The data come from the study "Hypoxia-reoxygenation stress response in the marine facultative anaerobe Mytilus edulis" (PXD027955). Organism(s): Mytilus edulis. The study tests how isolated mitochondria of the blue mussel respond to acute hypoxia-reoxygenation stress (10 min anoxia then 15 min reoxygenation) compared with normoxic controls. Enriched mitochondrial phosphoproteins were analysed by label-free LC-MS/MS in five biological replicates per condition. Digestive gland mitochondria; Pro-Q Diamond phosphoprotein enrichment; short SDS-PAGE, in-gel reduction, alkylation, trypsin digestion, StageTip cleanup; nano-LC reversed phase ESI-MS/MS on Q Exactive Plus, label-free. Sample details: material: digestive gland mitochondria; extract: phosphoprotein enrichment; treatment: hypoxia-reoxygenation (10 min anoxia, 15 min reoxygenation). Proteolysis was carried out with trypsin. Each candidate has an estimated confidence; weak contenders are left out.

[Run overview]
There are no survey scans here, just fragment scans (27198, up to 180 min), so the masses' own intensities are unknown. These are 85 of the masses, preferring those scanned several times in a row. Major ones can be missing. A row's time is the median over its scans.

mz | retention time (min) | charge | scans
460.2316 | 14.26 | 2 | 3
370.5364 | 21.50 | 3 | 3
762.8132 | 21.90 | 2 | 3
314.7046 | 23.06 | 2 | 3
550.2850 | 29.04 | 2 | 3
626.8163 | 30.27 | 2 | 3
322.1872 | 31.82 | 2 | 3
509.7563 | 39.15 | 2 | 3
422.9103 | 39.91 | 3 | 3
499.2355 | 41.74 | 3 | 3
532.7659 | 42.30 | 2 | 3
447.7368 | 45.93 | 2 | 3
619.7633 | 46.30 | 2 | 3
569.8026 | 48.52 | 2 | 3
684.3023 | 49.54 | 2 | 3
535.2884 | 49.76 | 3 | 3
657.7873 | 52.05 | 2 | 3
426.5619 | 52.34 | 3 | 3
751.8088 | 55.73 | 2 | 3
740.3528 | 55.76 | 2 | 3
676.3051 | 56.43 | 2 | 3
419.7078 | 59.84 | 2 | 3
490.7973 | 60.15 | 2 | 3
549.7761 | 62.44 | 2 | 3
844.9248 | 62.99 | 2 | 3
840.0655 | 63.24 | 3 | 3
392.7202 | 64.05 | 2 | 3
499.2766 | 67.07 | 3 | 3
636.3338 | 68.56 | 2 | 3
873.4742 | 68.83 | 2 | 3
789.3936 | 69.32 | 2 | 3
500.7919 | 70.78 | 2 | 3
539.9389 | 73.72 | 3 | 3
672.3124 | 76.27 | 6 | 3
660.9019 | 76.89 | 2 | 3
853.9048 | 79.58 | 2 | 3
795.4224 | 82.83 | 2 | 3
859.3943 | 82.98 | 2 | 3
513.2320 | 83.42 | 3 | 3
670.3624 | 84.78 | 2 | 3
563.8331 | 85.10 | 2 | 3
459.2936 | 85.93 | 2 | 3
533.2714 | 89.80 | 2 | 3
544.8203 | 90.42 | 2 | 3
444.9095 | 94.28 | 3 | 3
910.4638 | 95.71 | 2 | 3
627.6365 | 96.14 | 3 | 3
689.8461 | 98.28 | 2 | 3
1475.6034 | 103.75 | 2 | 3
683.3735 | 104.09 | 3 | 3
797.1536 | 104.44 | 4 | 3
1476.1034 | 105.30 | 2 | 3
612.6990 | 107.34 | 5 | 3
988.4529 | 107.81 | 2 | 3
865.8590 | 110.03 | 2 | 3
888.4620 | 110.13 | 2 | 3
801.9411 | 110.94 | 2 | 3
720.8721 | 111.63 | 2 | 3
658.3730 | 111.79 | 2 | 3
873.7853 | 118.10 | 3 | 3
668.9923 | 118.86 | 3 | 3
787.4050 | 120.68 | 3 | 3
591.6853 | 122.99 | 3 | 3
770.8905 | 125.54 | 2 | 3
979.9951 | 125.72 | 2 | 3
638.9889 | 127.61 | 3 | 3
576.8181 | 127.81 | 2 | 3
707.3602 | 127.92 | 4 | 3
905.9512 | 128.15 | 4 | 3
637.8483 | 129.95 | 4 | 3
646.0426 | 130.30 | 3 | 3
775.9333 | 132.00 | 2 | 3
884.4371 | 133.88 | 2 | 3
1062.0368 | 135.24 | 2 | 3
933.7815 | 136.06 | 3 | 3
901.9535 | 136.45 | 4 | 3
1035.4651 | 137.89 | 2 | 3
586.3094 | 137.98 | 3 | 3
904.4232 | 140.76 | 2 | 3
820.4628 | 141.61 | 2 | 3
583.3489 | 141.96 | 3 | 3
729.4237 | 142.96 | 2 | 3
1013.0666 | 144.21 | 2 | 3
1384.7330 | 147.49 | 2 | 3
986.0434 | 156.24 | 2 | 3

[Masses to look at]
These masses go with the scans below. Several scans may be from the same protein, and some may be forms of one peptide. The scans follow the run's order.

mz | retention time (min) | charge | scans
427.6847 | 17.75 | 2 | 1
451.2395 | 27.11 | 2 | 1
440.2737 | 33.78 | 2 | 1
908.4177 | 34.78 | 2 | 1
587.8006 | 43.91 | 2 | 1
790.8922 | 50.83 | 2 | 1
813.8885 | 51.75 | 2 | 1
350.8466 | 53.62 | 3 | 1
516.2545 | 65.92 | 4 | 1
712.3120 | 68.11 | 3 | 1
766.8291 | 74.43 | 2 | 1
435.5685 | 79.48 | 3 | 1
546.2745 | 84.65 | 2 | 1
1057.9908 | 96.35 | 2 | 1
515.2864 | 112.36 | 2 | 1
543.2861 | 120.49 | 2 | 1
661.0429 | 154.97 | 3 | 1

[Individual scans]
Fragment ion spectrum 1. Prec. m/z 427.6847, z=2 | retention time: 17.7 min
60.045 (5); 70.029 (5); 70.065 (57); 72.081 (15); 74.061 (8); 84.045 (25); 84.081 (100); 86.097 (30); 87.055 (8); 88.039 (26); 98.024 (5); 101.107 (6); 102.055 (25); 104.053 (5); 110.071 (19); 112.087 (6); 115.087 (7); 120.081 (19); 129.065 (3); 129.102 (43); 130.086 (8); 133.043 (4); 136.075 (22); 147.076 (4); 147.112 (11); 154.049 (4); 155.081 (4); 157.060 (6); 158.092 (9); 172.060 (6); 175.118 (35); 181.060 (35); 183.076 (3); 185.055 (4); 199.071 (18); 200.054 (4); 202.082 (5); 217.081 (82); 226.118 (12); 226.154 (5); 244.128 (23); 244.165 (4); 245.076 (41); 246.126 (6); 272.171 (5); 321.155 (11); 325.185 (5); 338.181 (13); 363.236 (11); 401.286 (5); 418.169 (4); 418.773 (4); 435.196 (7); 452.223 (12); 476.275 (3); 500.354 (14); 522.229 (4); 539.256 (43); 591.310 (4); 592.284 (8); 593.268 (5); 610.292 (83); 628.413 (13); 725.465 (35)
Shortlist:
1) DEASNYR (prob. 99%)
From: Proteasome subunit alpha type (MEDL_35177, A0A8S3STA3)
Ion assignments: imm(S) at 60.045, imm(E-18) at 84.045, imm(N) at 87.055, a1 at 88.039, imm(E) at 102.055, imm(R-17) at 112.087, imm(Y) at 136.075, y1-17 at 158.092, y1 at 175.118, a2 at 217.081, b2 at 245.076, y2-17 at 321.155, y2 at 338.181, y3-17 at 435.196, y3 at 452.223, y4-17 at 522.229, y4 at 539.256, y5-18 at 592.284, y5-17 at 593.268, y5 at 610.292

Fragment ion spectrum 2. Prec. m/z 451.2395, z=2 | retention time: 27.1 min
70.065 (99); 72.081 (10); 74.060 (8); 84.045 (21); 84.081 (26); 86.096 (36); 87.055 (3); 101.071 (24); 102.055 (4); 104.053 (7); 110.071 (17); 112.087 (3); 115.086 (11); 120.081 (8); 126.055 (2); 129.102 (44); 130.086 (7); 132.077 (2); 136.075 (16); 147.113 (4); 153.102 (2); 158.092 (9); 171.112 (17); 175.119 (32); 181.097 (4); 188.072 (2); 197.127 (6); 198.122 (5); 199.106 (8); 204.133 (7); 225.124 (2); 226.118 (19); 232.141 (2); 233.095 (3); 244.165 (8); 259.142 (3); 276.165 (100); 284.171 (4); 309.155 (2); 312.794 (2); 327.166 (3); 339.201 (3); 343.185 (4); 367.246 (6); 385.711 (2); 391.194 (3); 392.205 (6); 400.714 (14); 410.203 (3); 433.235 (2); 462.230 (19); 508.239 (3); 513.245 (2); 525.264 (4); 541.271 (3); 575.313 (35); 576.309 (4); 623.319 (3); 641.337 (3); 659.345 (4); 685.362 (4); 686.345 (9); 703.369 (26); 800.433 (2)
Shortlist:
1) TPQLADTR (prob. 99%)
From: Small ribosomal subunit protein eS1 (MEDL_37281, A0A8S3T4V3)
Ion assignments: imm(P) at 70.065, a1 at 74.060, imm(Q-17) at 84.045, imm(L/I) at 86.096, imm(Q) at 101.071, imm(R-17) at 112.087, y1-17 at 158.092, a2 at 171.112, y1 at 175.119, b2-18 at 181.097, int PQ-28 at 198.122, b2 at 199.106, int PQ at 226.118, y2-17 at 259.142, y2 at 276.165, b3-18 at 309.155, b3 at 327.166, int PQL at 339.201, y6-18^2 at 343.185, y3 at 391.194, y7-17^2 at 392.205, y7^2 at 400.714, y4 at 462.230, int PQLAD at 525.264, y5 at 575.313, y6-18 at 685.362, y6-17 at 686.345, y6 at 703.369, y7 at 800.433

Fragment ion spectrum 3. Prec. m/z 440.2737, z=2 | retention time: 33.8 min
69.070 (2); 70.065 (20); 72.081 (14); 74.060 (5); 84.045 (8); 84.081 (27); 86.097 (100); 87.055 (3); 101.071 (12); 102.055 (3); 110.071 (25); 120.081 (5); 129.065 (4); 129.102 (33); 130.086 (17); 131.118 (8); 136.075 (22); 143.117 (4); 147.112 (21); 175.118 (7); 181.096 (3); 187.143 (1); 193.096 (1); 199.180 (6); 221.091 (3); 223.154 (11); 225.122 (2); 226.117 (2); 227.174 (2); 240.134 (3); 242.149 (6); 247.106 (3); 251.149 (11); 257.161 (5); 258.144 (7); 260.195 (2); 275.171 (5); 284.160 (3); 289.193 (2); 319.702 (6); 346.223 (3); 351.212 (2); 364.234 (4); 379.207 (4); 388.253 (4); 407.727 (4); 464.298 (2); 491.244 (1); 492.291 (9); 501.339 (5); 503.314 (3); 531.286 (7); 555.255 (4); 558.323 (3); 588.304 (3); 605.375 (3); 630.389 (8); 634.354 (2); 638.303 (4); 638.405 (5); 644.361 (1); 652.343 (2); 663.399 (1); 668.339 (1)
Shortlist:
1) GAIHLLQK (prob. 99%)
From: SOD1 (MEDL_66160, A0A8S3VAE7)
Ion assignments: imm(Q-17) at 84.045, imm(K-17) at 84.081, imm(L/I) at 86.097, a2 at 101.071, imm(H) at 110.071, b2 at 129.065, y1-18 at 129.102, y1-17 at 130.086, y1 at 147.112, int LL-28 at 199.180, int IH-28 at 223.154, int LL at 227.174, b3 at 242.149, int IH at 251.149, y2-18 at 257.161, y2-17 at 258.144, y2 at 275.171, y5^2 at 319.702, a4 at 351.212, int IHL at 364.234, b4 at 379.207, y3 at 388.253, a5 at 464.298, b5 at 492.291, y4 at 501.339, b6 at 605.375, y5 at 638.405

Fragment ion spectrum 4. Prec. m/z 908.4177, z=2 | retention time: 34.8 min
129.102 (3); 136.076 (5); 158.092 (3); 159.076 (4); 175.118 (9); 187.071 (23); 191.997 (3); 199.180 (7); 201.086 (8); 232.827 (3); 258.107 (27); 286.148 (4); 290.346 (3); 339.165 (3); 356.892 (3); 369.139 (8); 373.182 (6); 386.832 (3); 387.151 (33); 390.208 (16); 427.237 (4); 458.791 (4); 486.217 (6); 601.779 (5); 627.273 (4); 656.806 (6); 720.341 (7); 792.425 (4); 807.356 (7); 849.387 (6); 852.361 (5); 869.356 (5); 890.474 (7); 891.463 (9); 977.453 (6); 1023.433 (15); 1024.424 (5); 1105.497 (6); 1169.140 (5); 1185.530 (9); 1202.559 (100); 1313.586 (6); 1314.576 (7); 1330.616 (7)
Shortlist: unidentified

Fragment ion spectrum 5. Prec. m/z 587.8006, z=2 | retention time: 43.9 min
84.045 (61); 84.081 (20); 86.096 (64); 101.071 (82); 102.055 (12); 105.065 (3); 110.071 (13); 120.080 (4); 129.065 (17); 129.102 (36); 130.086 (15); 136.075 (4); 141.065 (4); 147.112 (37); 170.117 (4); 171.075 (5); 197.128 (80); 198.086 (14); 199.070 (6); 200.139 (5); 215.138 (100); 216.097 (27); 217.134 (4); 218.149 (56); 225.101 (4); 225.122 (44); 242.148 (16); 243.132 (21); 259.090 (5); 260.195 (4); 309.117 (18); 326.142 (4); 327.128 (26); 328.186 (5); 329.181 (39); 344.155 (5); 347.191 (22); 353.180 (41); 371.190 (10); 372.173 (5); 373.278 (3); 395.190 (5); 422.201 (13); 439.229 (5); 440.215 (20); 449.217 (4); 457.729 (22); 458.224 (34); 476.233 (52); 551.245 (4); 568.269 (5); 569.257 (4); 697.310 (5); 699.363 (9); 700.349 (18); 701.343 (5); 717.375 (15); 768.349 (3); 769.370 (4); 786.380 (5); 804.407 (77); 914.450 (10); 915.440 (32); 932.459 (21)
Shortlist:
1) SQIEQLEAEK (prob. 95%)
2) SQIEQLEEAK (prob. 5%)
From: Uncharacterized protein (MEDL_18454, A0A8S3RBJ4)
Ion assignments, assuming the first: imm(E-18) at 84.045, imm(K-17) at 84.081, imm(L/I) at 86.096, imm(Q) at 101.071, imm(E) at 102.055, y1-18 at 129.102, y1-17 at 130.086, y1 at 147.112, b2-18 at 198.086, b2-17 at 199.070, b2 at 216.097, b3 at 329.181, y3 at 347.191, int QIE-18 at 353.180, int QIE at 371.190, b4-18 at 440.215, b4 at 458.224, y4 at 476.233, b5-18 at 568.269, b5-17 at 569.257, b6 at 699.363, y6-17 at 700.349, y6 at 717.375

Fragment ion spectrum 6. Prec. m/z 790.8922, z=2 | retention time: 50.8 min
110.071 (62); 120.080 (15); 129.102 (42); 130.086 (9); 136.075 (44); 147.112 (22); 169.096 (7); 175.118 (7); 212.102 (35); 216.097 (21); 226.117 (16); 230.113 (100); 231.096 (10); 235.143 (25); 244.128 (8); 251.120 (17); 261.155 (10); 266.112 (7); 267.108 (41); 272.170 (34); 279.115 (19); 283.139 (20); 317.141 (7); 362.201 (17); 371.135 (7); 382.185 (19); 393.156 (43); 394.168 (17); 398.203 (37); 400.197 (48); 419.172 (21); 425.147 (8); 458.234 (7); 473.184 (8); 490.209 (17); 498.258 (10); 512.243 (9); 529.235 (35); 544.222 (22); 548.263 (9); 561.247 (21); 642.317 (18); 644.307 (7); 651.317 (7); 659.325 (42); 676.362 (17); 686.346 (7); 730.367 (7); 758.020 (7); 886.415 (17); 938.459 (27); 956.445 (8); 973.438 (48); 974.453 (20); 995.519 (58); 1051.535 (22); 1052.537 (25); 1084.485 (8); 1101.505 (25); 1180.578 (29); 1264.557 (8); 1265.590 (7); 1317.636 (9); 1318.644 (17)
Shortlist:
1) YVHELFDKADTNK as its M+1 isotope (prob. 99%)
From: Phosphoinositide phospholipase C (MEDL_26753, A0A8S3RT83)
Ion assignments: imm(H) at 110.071, imm(F) at 120.080, y1-18 at 129.102, y1-17 at 130.086, imm(Y) at 136.075, y1 at 147.112, a2 at 235.143, y2-17 at 244.128, y2 at 261.155, y3 at 362.201, b3-18 at 382.185, b3 at 400.197, b4 at 529.235, y5 at 548.263, b5 at 642.317, b11-18^2 at 651.317, y11^2 at 659.325, y6 at 676.362, b7-18 at 886.415, y8 at 938.459, y9 at 1051.535, y9 13C at 1052.537, y10 at 1180.578, y11 at 1317.636, y11 13C at 1318.644

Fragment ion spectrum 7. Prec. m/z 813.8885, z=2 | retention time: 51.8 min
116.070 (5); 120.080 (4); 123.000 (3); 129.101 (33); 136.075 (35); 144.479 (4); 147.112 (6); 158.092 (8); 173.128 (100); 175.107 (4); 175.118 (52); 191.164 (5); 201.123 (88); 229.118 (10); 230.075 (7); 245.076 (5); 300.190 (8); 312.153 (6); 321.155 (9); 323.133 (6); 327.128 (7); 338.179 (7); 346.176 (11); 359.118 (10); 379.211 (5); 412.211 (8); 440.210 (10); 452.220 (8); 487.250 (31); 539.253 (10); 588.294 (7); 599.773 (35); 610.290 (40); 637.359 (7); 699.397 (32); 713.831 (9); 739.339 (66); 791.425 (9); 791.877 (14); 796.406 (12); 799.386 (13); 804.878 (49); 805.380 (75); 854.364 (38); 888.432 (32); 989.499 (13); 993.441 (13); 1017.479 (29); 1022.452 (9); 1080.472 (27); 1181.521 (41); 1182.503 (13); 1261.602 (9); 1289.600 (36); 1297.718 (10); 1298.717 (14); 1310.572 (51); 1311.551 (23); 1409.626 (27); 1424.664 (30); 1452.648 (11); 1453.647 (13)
Compared with scan 1, this peptide measures about 772.41 Da heavier. The peaks in common include that scan's y1, y2, y3, y4 and y5. Shifted by that mass: that scan's b2 to 1017.479 (b9 here).
Shortlist:
1) SIVETSRDEASNYR (prob. 99%)
From: Proteasome subunit alpha type (MEDL_35177, A0A8S3STA3)
Ion assignments: imm(Y) at 136.075, y1-17 at 158.092, a2 at 173.128, y1 at 175.118, b2 at 201.123, int VE at 229.118, int DE at 245.076, b3 at 300.190, y2-17 at 321.155, y2 at 338.179, y3 at 452.220, y4 at 539.253, y10^2 at 599.773, y5 at 610.290, y12^2 at 713.831, y6 at 739.339, p-18^2 at 804.878, p-17^2 at 805.380, y7 at 854.364, b8 at 888.432, y8-17 at 993.441, b9 at 1017.479, y9-17 at 1080.472, y10-17 at 1181.521, a12 at 1261.602, b12 at 1289.600, y11-17 at 1310.572, y12-17 at 1409.626, a13 at 1424.664, b13 at 1452.648, b13 13C at 1453.647

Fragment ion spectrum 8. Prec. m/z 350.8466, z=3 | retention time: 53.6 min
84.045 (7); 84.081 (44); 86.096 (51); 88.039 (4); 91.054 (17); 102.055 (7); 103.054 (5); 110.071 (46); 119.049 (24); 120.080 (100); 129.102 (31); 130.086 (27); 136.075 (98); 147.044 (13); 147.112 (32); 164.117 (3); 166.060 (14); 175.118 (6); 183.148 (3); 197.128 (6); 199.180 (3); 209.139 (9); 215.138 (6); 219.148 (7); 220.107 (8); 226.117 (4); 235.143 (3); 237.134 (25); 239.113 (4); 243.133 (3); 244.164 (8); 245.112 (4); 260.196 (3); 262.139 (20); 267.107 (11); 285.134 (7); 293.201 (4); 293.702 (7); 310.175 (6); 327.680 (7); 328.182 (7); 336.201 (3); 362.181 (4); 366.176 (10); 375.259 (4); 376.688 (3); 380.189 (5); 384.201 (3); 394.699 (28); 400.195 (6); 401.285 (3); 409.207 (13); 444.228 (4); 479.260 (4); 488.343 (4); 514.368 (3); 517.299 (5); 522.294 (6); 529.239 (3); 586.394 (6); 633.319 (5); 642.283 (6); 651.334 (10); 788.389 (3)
Shortlist:
1) YVHELFDK (prob. 99%)
From: Phosphoinositide phospholipase C (MEDL_26753, A0A8S3RT83)
Ion assignments: imm(E-18) at 84.045, imm(K-17) at 84.081, imm(L/I) at 86.096, imm(D) at 88.039, imm(E) at 102.055, imm(H) at 110.071, imm(F) at 120.080, y1-18 at 129.102, y1-17 at 130.086, imm(Y) at 136.075, y1 at 147.112, int VH-28 at 209.139, int EL-28 at 215.138, a2 at 235.143, int VH at 237.134, int HE-28 at 239.113, int EL at 243.133, y2-17 at 245.112, y2 at 262.139, int HE at 267.107, int HEL-18 at 362.181, int VHE at 366.176, int HEL at 380.189, y6^2 at 394.699, b3 at 400.195, y3 at 409.207, y7^2 at 444.228, int VHEL at 479.260, y4 at 522.294, b4 at 529.239, y5-18 at 633.319, y5 at 651.334, y6 at 788.389

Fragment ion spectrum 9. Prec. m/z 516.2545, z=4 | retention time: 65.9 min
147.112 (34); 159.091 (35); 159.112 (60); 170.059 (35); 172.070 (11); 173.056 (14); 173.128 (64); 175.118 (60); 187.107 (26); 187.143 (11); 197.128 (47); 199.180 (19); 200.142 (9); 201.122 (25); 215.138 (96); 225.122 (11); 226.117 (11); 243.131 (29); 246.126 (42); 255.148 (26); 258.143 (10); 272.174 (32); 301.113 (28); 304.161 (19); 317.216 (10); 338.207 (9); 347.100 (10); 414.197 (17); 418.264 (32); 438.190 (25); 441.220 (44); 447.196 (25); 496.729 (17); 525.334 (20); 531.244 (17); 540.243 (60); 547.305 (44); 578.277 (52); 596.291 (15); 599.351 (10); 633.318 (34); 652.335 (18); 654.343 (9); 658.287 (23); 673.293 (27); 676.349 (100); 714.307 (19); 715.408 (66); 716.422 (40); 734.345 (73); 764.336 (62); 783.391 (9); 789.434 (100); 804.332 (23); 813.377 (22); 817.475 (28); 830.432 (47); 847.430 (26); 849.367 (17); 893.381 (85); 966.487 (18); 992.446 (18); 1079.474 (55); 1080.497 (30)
Shortlist:
1) GDQLLSVNGVSVEGEHHER (prob. 99%)
From: LIN7 (MEDL_50018, A0A8S3U9Q6)
Ion assignments: b2 at 173.056, y1 at 175.118, b3 at 301.113, y2 at 304.161, b4 at 414.197, y7-18^2 at 438.190, y3 at 441.220, y7^2 at 447.196, y8^2 at 496.729, y9-18^2 at 531.244, y9^2 at 540.243, y4 at 578.277, y6 at 764.336, y7 at 893.381, b10-17 at 966.487, y8 at 992.446, y9 at 1079.474

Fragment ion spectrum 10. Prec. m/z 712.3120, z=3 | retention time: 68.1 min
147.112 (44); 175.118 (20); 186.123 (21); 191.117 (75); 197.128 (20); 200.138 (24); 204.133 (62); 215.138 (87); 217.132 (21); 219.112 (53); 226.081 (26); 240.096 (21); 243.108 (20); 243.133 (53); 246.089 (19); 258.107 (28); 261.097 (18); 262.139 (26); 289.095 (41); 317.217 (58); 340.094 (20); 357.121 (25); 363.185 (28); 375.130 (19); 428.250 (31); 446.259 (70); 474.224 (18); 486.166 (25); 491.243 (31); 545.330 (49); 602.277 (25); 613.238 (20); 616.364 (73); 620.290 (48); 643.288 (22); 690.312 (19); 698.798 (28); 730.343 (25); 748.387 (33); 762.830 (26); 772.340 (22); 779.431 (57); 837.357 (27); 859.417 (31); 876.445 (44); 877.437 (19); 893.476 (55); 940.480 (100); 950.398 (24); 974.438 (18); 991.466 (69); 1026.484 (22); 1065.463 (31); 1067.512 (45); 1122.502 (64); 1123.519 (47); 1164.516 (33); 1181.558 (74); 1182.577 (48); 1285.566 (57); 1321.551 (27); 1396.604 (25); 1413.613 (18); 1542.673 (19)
Shortlist:
1) FAQNMEQYMDQKEQTDK as its M+1 isotope (prob. 95%)
From: Phosphoinositide phospholipase C (MEDL_26753, A0A8S3RT83)
Ion assignments: y1 at 147.112, a2 at 191.117, b2 at 219.112, y2 at 262.139, int NME-18 at 357.121, y3 at 363.185, int NME at 375.130, y4 at 491.243, y5-18 at 602.277, y5 at 620.290, y10^2 at 643.288, y11-17^2 at 698.798, y6 at 748.387, y12-18^2 at 762.830, y13^2 at 837.357, y7-17 at 859.417, y7 at 876.445, y8-17 at 974.438, y8 at 991.466, y9 at 1122.502, y10 at 1285.566, y11-17 at 1396.604, y11 at 1413.613, y12 at 1542.673

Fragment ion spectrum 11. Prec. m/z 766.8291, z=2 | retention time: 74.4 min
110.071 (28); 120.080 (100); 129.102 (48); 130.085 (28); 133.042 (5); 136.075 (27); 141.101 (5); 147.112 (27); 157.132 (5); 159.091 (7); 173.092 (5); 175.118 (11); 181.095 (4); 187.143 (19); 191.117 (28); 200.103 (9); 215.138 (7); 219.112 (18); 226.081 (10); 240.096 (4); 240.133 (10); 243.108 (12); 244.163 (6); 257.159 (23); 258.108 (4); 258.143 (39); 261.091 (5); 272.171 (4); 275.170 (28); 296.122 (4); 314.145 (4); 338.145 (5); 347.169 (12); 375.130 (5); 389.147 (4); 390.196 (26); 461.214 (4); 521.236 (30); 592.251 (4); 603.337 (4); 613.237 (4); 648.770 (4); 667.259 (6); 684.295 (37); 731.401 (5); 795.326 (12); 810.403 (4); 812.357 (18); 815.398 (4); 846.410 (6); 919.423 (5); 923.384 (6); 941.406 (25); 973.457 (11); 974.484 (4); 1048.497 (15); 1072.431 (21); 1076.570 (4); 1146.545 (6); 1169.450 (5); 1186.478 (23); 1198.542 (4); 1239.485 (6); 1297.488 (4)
Shortlist:
1) FAQNMEQYMDQK (prob. 99%)
From: Phosphoinositide phospholipase C (MEDL_26753, A0A8S3RT83)
Ion assignments: imm(F) at 120.080, y1-18 at 129.102, y1-17 at 130.085, imm(Y) at 136.075, y1 at 147.112, a2 at 191.117, int AQ at 200.103, b2 at 219.112, int EQ-18 at 240.096, int QN at 243.108, y2-18 at 257.159, int EQ at 258.108, y2-17 at 258.143, int ME at 261.091, y2 at 275.170, int AQN at 314.145, b3 at 347.169, int NME at 375.130, int MEQ at 389.147, y3 at 390.196, b4 at 461.214, y4 at 521.236, b5 at 592.251, y10-18^2 at 648.770, y5 at 684.295, y6-17 at 795.326, y6 at 812.357, y7-18 at 923.384, y7 at 941.406, y8 at 1072.431, y9-17 at 1169.450, y9 at 1186.478

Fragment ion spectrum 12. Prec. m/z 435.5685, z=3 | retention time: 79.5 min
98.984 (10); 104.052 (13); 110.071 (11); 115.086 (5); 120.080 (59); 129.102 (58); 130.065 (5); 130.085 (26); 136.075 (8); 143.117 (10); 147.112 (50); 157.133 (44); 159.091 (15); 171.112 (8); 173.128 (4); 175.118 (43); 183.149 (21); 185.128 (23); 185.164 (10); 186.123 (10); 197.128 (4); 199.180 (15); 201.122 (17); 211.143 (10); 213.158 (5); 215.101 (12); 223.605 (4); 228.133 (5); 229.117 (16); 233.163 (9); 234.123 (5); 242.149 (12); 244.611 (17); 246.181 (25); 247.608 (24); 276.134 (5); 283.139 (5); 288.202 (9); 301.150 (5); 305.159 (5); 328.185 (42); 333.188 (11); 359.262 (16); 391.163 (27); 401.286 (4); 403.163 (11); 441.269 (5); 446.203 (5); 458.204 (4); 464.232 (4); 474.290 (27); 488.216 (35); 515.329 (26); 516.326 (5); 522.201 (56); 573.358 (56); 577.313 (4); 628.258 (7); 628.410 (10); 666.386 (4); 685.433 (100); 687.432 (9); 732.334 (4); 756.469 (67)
Shortlist:
1) M(+15.99)KDMPIVDLVK (prob. 95%)
From: Proteasome subunit alpha type (MEDL_35177, A0A8S3STA3)
Ion assignments: imm(M) at 104.052, y1-18 at 129.102, y1-17 at 130.085, y1 at 147.112, y2 at 246.181, b2 at 276.134, int IVD at 328.185, y3 at 359.262, b3 at 391.163, int IVDL at 441.269, b4-64 at 458.204, y4 at 474.290, b4 at 522.201, y5 at 573.358, b6 at 732.334

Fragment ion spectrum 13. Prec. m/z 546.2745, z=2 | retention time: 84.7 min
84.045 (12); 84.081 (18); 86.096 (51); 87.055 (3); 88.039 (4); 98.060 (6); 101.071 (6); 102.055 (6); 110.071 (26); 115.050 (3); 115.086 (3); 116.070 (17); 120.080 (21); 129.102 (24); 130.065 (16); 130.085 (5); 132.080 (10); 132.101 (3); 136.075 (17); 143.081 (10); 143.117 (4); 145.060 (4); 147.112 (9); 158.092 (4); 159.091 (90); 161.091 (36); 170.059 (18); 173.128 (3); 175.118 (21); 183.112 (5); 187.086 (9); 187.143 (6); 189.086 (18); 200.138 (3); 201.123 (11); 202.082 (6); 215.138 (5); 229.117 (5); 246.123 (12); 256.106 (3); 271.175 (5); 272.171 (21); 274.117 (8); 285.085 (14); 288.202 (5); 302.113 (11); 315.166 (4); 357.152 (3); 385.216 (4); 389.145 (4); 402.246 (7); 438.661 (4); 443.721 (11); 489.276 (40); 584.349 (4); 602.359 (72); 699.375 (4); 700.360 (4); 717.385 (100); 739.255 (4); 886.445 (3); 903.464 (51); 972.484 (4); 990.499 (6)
Shortlist:
1) TSWDLSNIR (prob. 99%)
From: Phosphoinositide phospholipase C (MEDL_26753, A0A8S3RT83)
Ion assignments: imm(L/I) at 86.096, imm(N) at 87.055, imm(D) at 88.039, y1-17 at 158.092, imm(W) at 159.091, a2 at 161.091, int LS-28 at 173.128, y1 at 175.118, int LS-18 at 183.112, b2 at 189.086, int LS at 201.123, int SN at 202.082, int DL at 229.117, int SW-28 at 246.123, int SW-18 at 256.106, y2-17 at 271.175, int SW at 274.117, y2 at 288.202, int WD at 302.113, int LSN at 315.166, b3-18 at 357.152, y3-17 at 385.216, int SWD at 389.145, y3 at 402.246, y7-17^2 at 443.721, y4 at 489.276, y5-18 at 584.349, y5 at 602.359, y6-18 at 699.375, y6-17 at 700.360, y6 at 717.385, y7-17 at 886.445, y7 at 903.464, y8-18 at 972.484, y8 at 990.499

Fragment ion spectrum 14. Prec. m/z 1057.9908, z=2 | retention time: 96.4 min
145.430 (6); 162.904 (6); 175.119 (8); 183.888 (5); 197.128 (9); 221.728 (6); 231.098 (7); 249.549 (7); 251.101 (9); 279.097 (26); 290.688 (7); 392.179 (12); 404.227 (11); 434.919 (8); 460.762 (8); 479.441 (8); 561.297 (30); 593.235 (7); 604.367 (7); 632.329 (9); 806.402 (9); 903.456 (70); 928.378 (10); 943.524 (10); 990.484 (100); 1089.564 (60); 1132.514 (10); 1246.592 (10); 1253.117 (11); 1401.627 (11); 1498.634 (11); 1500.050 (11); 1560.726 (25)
Shortlist:
1) DYLYNEDLVSPSSAPTTSR (prob. 90%)
From: Uncharacterized protein (MEDL_40142, A0A8S3SZ90)
Ion assignments: y1 at 175.119, a2 at 251.101, b2 at 279.097, b3 at 392.179, y5 at 561.297, y6 at 632.329, y8 at 806.402, y9 at 903.456, y10 at 990.484, y11 at 1089.564, y15 at 1560.726

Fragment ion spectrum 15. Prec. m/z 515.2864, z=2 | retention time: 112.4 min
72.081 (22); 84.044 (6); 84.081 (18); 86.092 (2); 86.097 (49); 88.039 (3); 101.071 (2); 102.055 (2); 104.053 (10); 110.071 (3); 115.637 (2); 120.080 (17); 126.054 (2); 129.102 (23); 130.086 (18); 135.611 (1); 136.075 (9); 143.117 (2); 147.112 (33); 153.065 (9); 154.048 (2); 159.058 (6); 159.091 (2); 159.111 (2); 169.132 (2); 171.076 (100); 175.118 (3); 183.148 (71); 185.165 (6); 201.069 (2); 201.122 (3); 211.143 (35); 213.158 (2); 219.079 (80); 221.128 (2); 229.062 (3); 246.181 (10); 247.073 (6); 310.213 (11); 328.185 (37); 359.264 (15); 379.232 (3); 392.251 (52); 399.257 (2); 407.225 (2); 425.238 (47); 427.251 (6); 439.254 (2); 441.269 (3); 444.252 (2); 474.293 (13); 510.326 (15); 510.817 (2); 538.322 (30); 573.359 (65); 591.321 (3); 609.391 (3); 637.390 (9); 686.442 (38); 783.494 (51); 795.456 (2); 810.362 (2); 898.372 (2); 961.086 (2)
Compared with scan 12, the neutral mass is about 275.13 Da lighter. Shared peaks include scan 12's y1, y2, y3, y4 and y5. Moved by the same mass: that scan's b4 to 247.073 (b2 here).
Shortlist:
1) DMPIVDLVK (prob. 99%)
From: Proteasome subunit alpha type (MEDL_35177, A0A8S3STA3)
Ion assignments: imm(V) at 72.081, imm(K-17) at 84.081, imm(L/I) at 86.097, a1 at 88.039, imm(M) at 104.053, y1-18 at 129.102, y1-17 at 130.086, y1 at 147.112, int PI-28 at 183.148, int IV-28 at 185.165, int PI at 211.143, int IV at 213.158, a2 at 219.079, b2-18 at 229.062, y2 at 246.181, b2 at 247.073, int PIV at 310.213, int IVD at 328.185, y3 at 359.264, y7^2 at 392.251, int PIVD at 425.238, int VDLV at 427.251, int IVDL at 441.269, y4 at 474.293, int PIVDL at 538.322, y5 at 573.359, int PIVDLV at 637.390, y6 at 686.442, y7 at 783.494

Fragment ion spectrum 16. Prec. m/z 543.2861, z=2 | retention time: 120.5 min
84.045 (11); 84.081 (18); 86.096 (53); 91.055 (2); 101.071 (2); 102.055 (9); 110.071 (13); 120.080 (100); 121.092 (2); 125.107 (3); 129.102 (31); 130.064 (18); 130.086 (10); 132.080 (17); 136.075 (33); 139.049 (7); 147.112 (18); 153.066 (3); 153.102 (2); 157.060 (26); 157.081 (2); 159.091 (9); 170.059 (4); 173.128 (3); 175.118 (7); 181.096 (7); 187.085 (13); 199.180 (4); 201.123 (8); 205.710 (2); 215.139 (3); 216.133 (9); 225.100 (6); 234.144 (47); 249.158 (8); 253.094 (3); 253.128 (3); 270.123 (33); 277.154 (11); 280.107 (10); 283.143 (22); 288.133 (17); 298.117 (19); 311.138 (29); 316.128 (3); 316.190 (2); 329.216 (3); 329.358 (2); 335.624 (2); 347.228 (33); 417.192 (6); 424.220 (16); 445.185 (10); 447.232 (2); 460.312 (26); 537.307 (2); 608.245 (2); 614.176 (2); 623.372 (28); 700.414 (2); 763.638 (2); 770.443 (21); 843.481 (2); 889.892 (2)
Shortlist:
1) EWFYLLSK (prob. 99%)
From: E3 ubiquitin-protein ligase (MEDL_45704, A0A8S3TH29)
Ion assignments: imm(E-18) at 84.045, imm(K-17) at 84.081, imm(L/I) at 86.096, a1 at 102.055, imm(F) at 120.080, y1-18 at 129.102, y1-17 at 130.086, imm(Y) at 136.075, y1 at 147.112, imm(W) at 159.091, int LS-28 at 173.128, int LS at 201.123, y2-18 at 216.133, y2 at 234.144, int YL-28 at 249.158, int YL at 277.154, int FY-28 at 283.143, a2 at 288.133, b2-18 at 298.117, int FY at 311.138, b2 at 316.128, y3-18 at 329.216, y3 at 347.228, int FYL at 424.220, b3-18 at 445.185, y4 at 460.312, int FYLL at 537.307, b4-18 at 608.245, y5 at 623.372, y6 at 770.443

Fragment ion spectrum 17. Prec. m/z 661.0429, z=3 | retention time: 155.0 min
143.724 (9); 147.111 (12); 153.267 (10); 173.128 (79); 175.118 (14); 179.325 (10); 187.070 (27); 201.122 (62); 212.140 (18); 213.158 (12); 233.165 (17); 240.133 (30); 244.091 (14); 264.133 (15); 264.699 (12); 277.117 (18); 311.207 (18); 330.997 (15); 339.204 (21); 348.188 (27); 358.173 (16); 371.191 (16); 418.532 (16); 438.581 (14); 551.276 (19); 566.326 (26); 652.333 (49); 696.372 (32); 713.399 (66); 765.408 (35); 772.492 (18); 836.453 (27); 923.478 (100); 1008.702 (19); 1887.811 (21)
Shortlist:
1) SLFIQELLLSALTEQFK as its M+1 isotope (prob. 99%)
From: KCMF1 (MEDL_11804, A0A8S3QPZ5)
Ion assignments: y1 at 147.111, a2 at 173.128, b2 at 201.122, b3 at 348.188, int IQE at 371.191, y4 at 551.276, y10-18^2 at 566.326, y5 at 652.333, y6 at 765.408, y7 at 836.453, y8 at 923.478

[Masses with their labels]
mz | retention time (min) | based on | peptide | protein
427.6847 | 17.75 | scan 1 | DEASNYR | Proteasome subunit alpha type (A0A8S3STA3)
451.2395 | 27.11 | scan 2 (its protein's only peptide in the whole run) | TPQLADTR | Small ribosomal subunit protein eS1 (A0A8S3T4V3) (rests on one peptide)
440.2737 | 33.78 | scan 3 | GAIHLLQK | SOD1 (A0A8S3VAE7)
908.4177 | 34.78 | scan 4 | unassigned | -
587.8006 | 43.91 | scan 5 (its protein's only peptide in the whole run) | SQIEQLEAEK | Uncharacterized protein (A0A8S3RBJ4) (rests on one peptide)
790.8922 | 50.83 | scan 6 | YVHELFDKADTNK as its M+1 isotope | Phosphoinositide phospholipase C (A0A8S3RT83)
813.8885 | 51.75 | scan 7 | SIVETSRDEASNYR | Proteasome subunit alpha type (A0A8S3STA3)
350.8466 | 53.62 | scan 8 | YVHELFDK | Phosphoinositide phospholipase C (A0A8S3RT83)
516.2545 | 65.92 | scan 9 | GDQLLSVNGVSVEGEHHER | LIN7 (A0A8S3U9Q6)
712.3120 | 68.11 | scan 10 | FAQNMEQYMDQKEQTDK as its M+1 isotope | Phosphoinositide phospholipase C (A0A8S3RT83)
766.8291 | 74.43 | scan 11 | FAQNMEQYMDQK | Phosphoinositide phospholipase C (A0A8S3RT83)
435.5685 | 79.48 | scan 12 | M(+15.99)KDMPIVDLVK | Proteasome subunit alpha type (A0A8S3STA3)
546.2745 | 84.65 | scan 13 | TSWDLSNIR | Phosphoinositide phospholipase C (A0A8S3RT83)
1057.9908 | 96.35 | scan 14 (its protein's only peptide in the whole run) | DYLYNEDLVSPSSAPTTSR | Uncharacterized protein (A0A8S3SZ90) (rests on one peptide)
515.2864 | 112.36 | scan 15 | DMPIVDLVK | Proteasome subunit alpha type (A0A8S3STA3)
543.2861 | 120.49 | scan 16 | EWFYLLSK | E3 ubiquitin-protein ligase (A0A8S3TH29)
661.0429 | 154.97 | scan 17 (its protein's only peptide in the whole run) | SLFIQELLLSALTEQFK as its M+1 isotope | KCMF1 (A0A8S3QPZ5) (rests on one peptide)

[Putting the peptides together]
- Scans 1, 7, 12 and 15: 4 peptides of Proteasome subunit alpha type (MEDL_35177, A0A8S3STA3). These scans cover residues 87-100 and 182-192 of its 255 residues.
- Scans 6, 8, 10, 11 and 13: 5 peptides of Phosphoinositide phospholipase C (MEDL_26753, A0A8S3RT83). These scans cover residues 84-92, 144-160 and 213-225 of its 633 residues.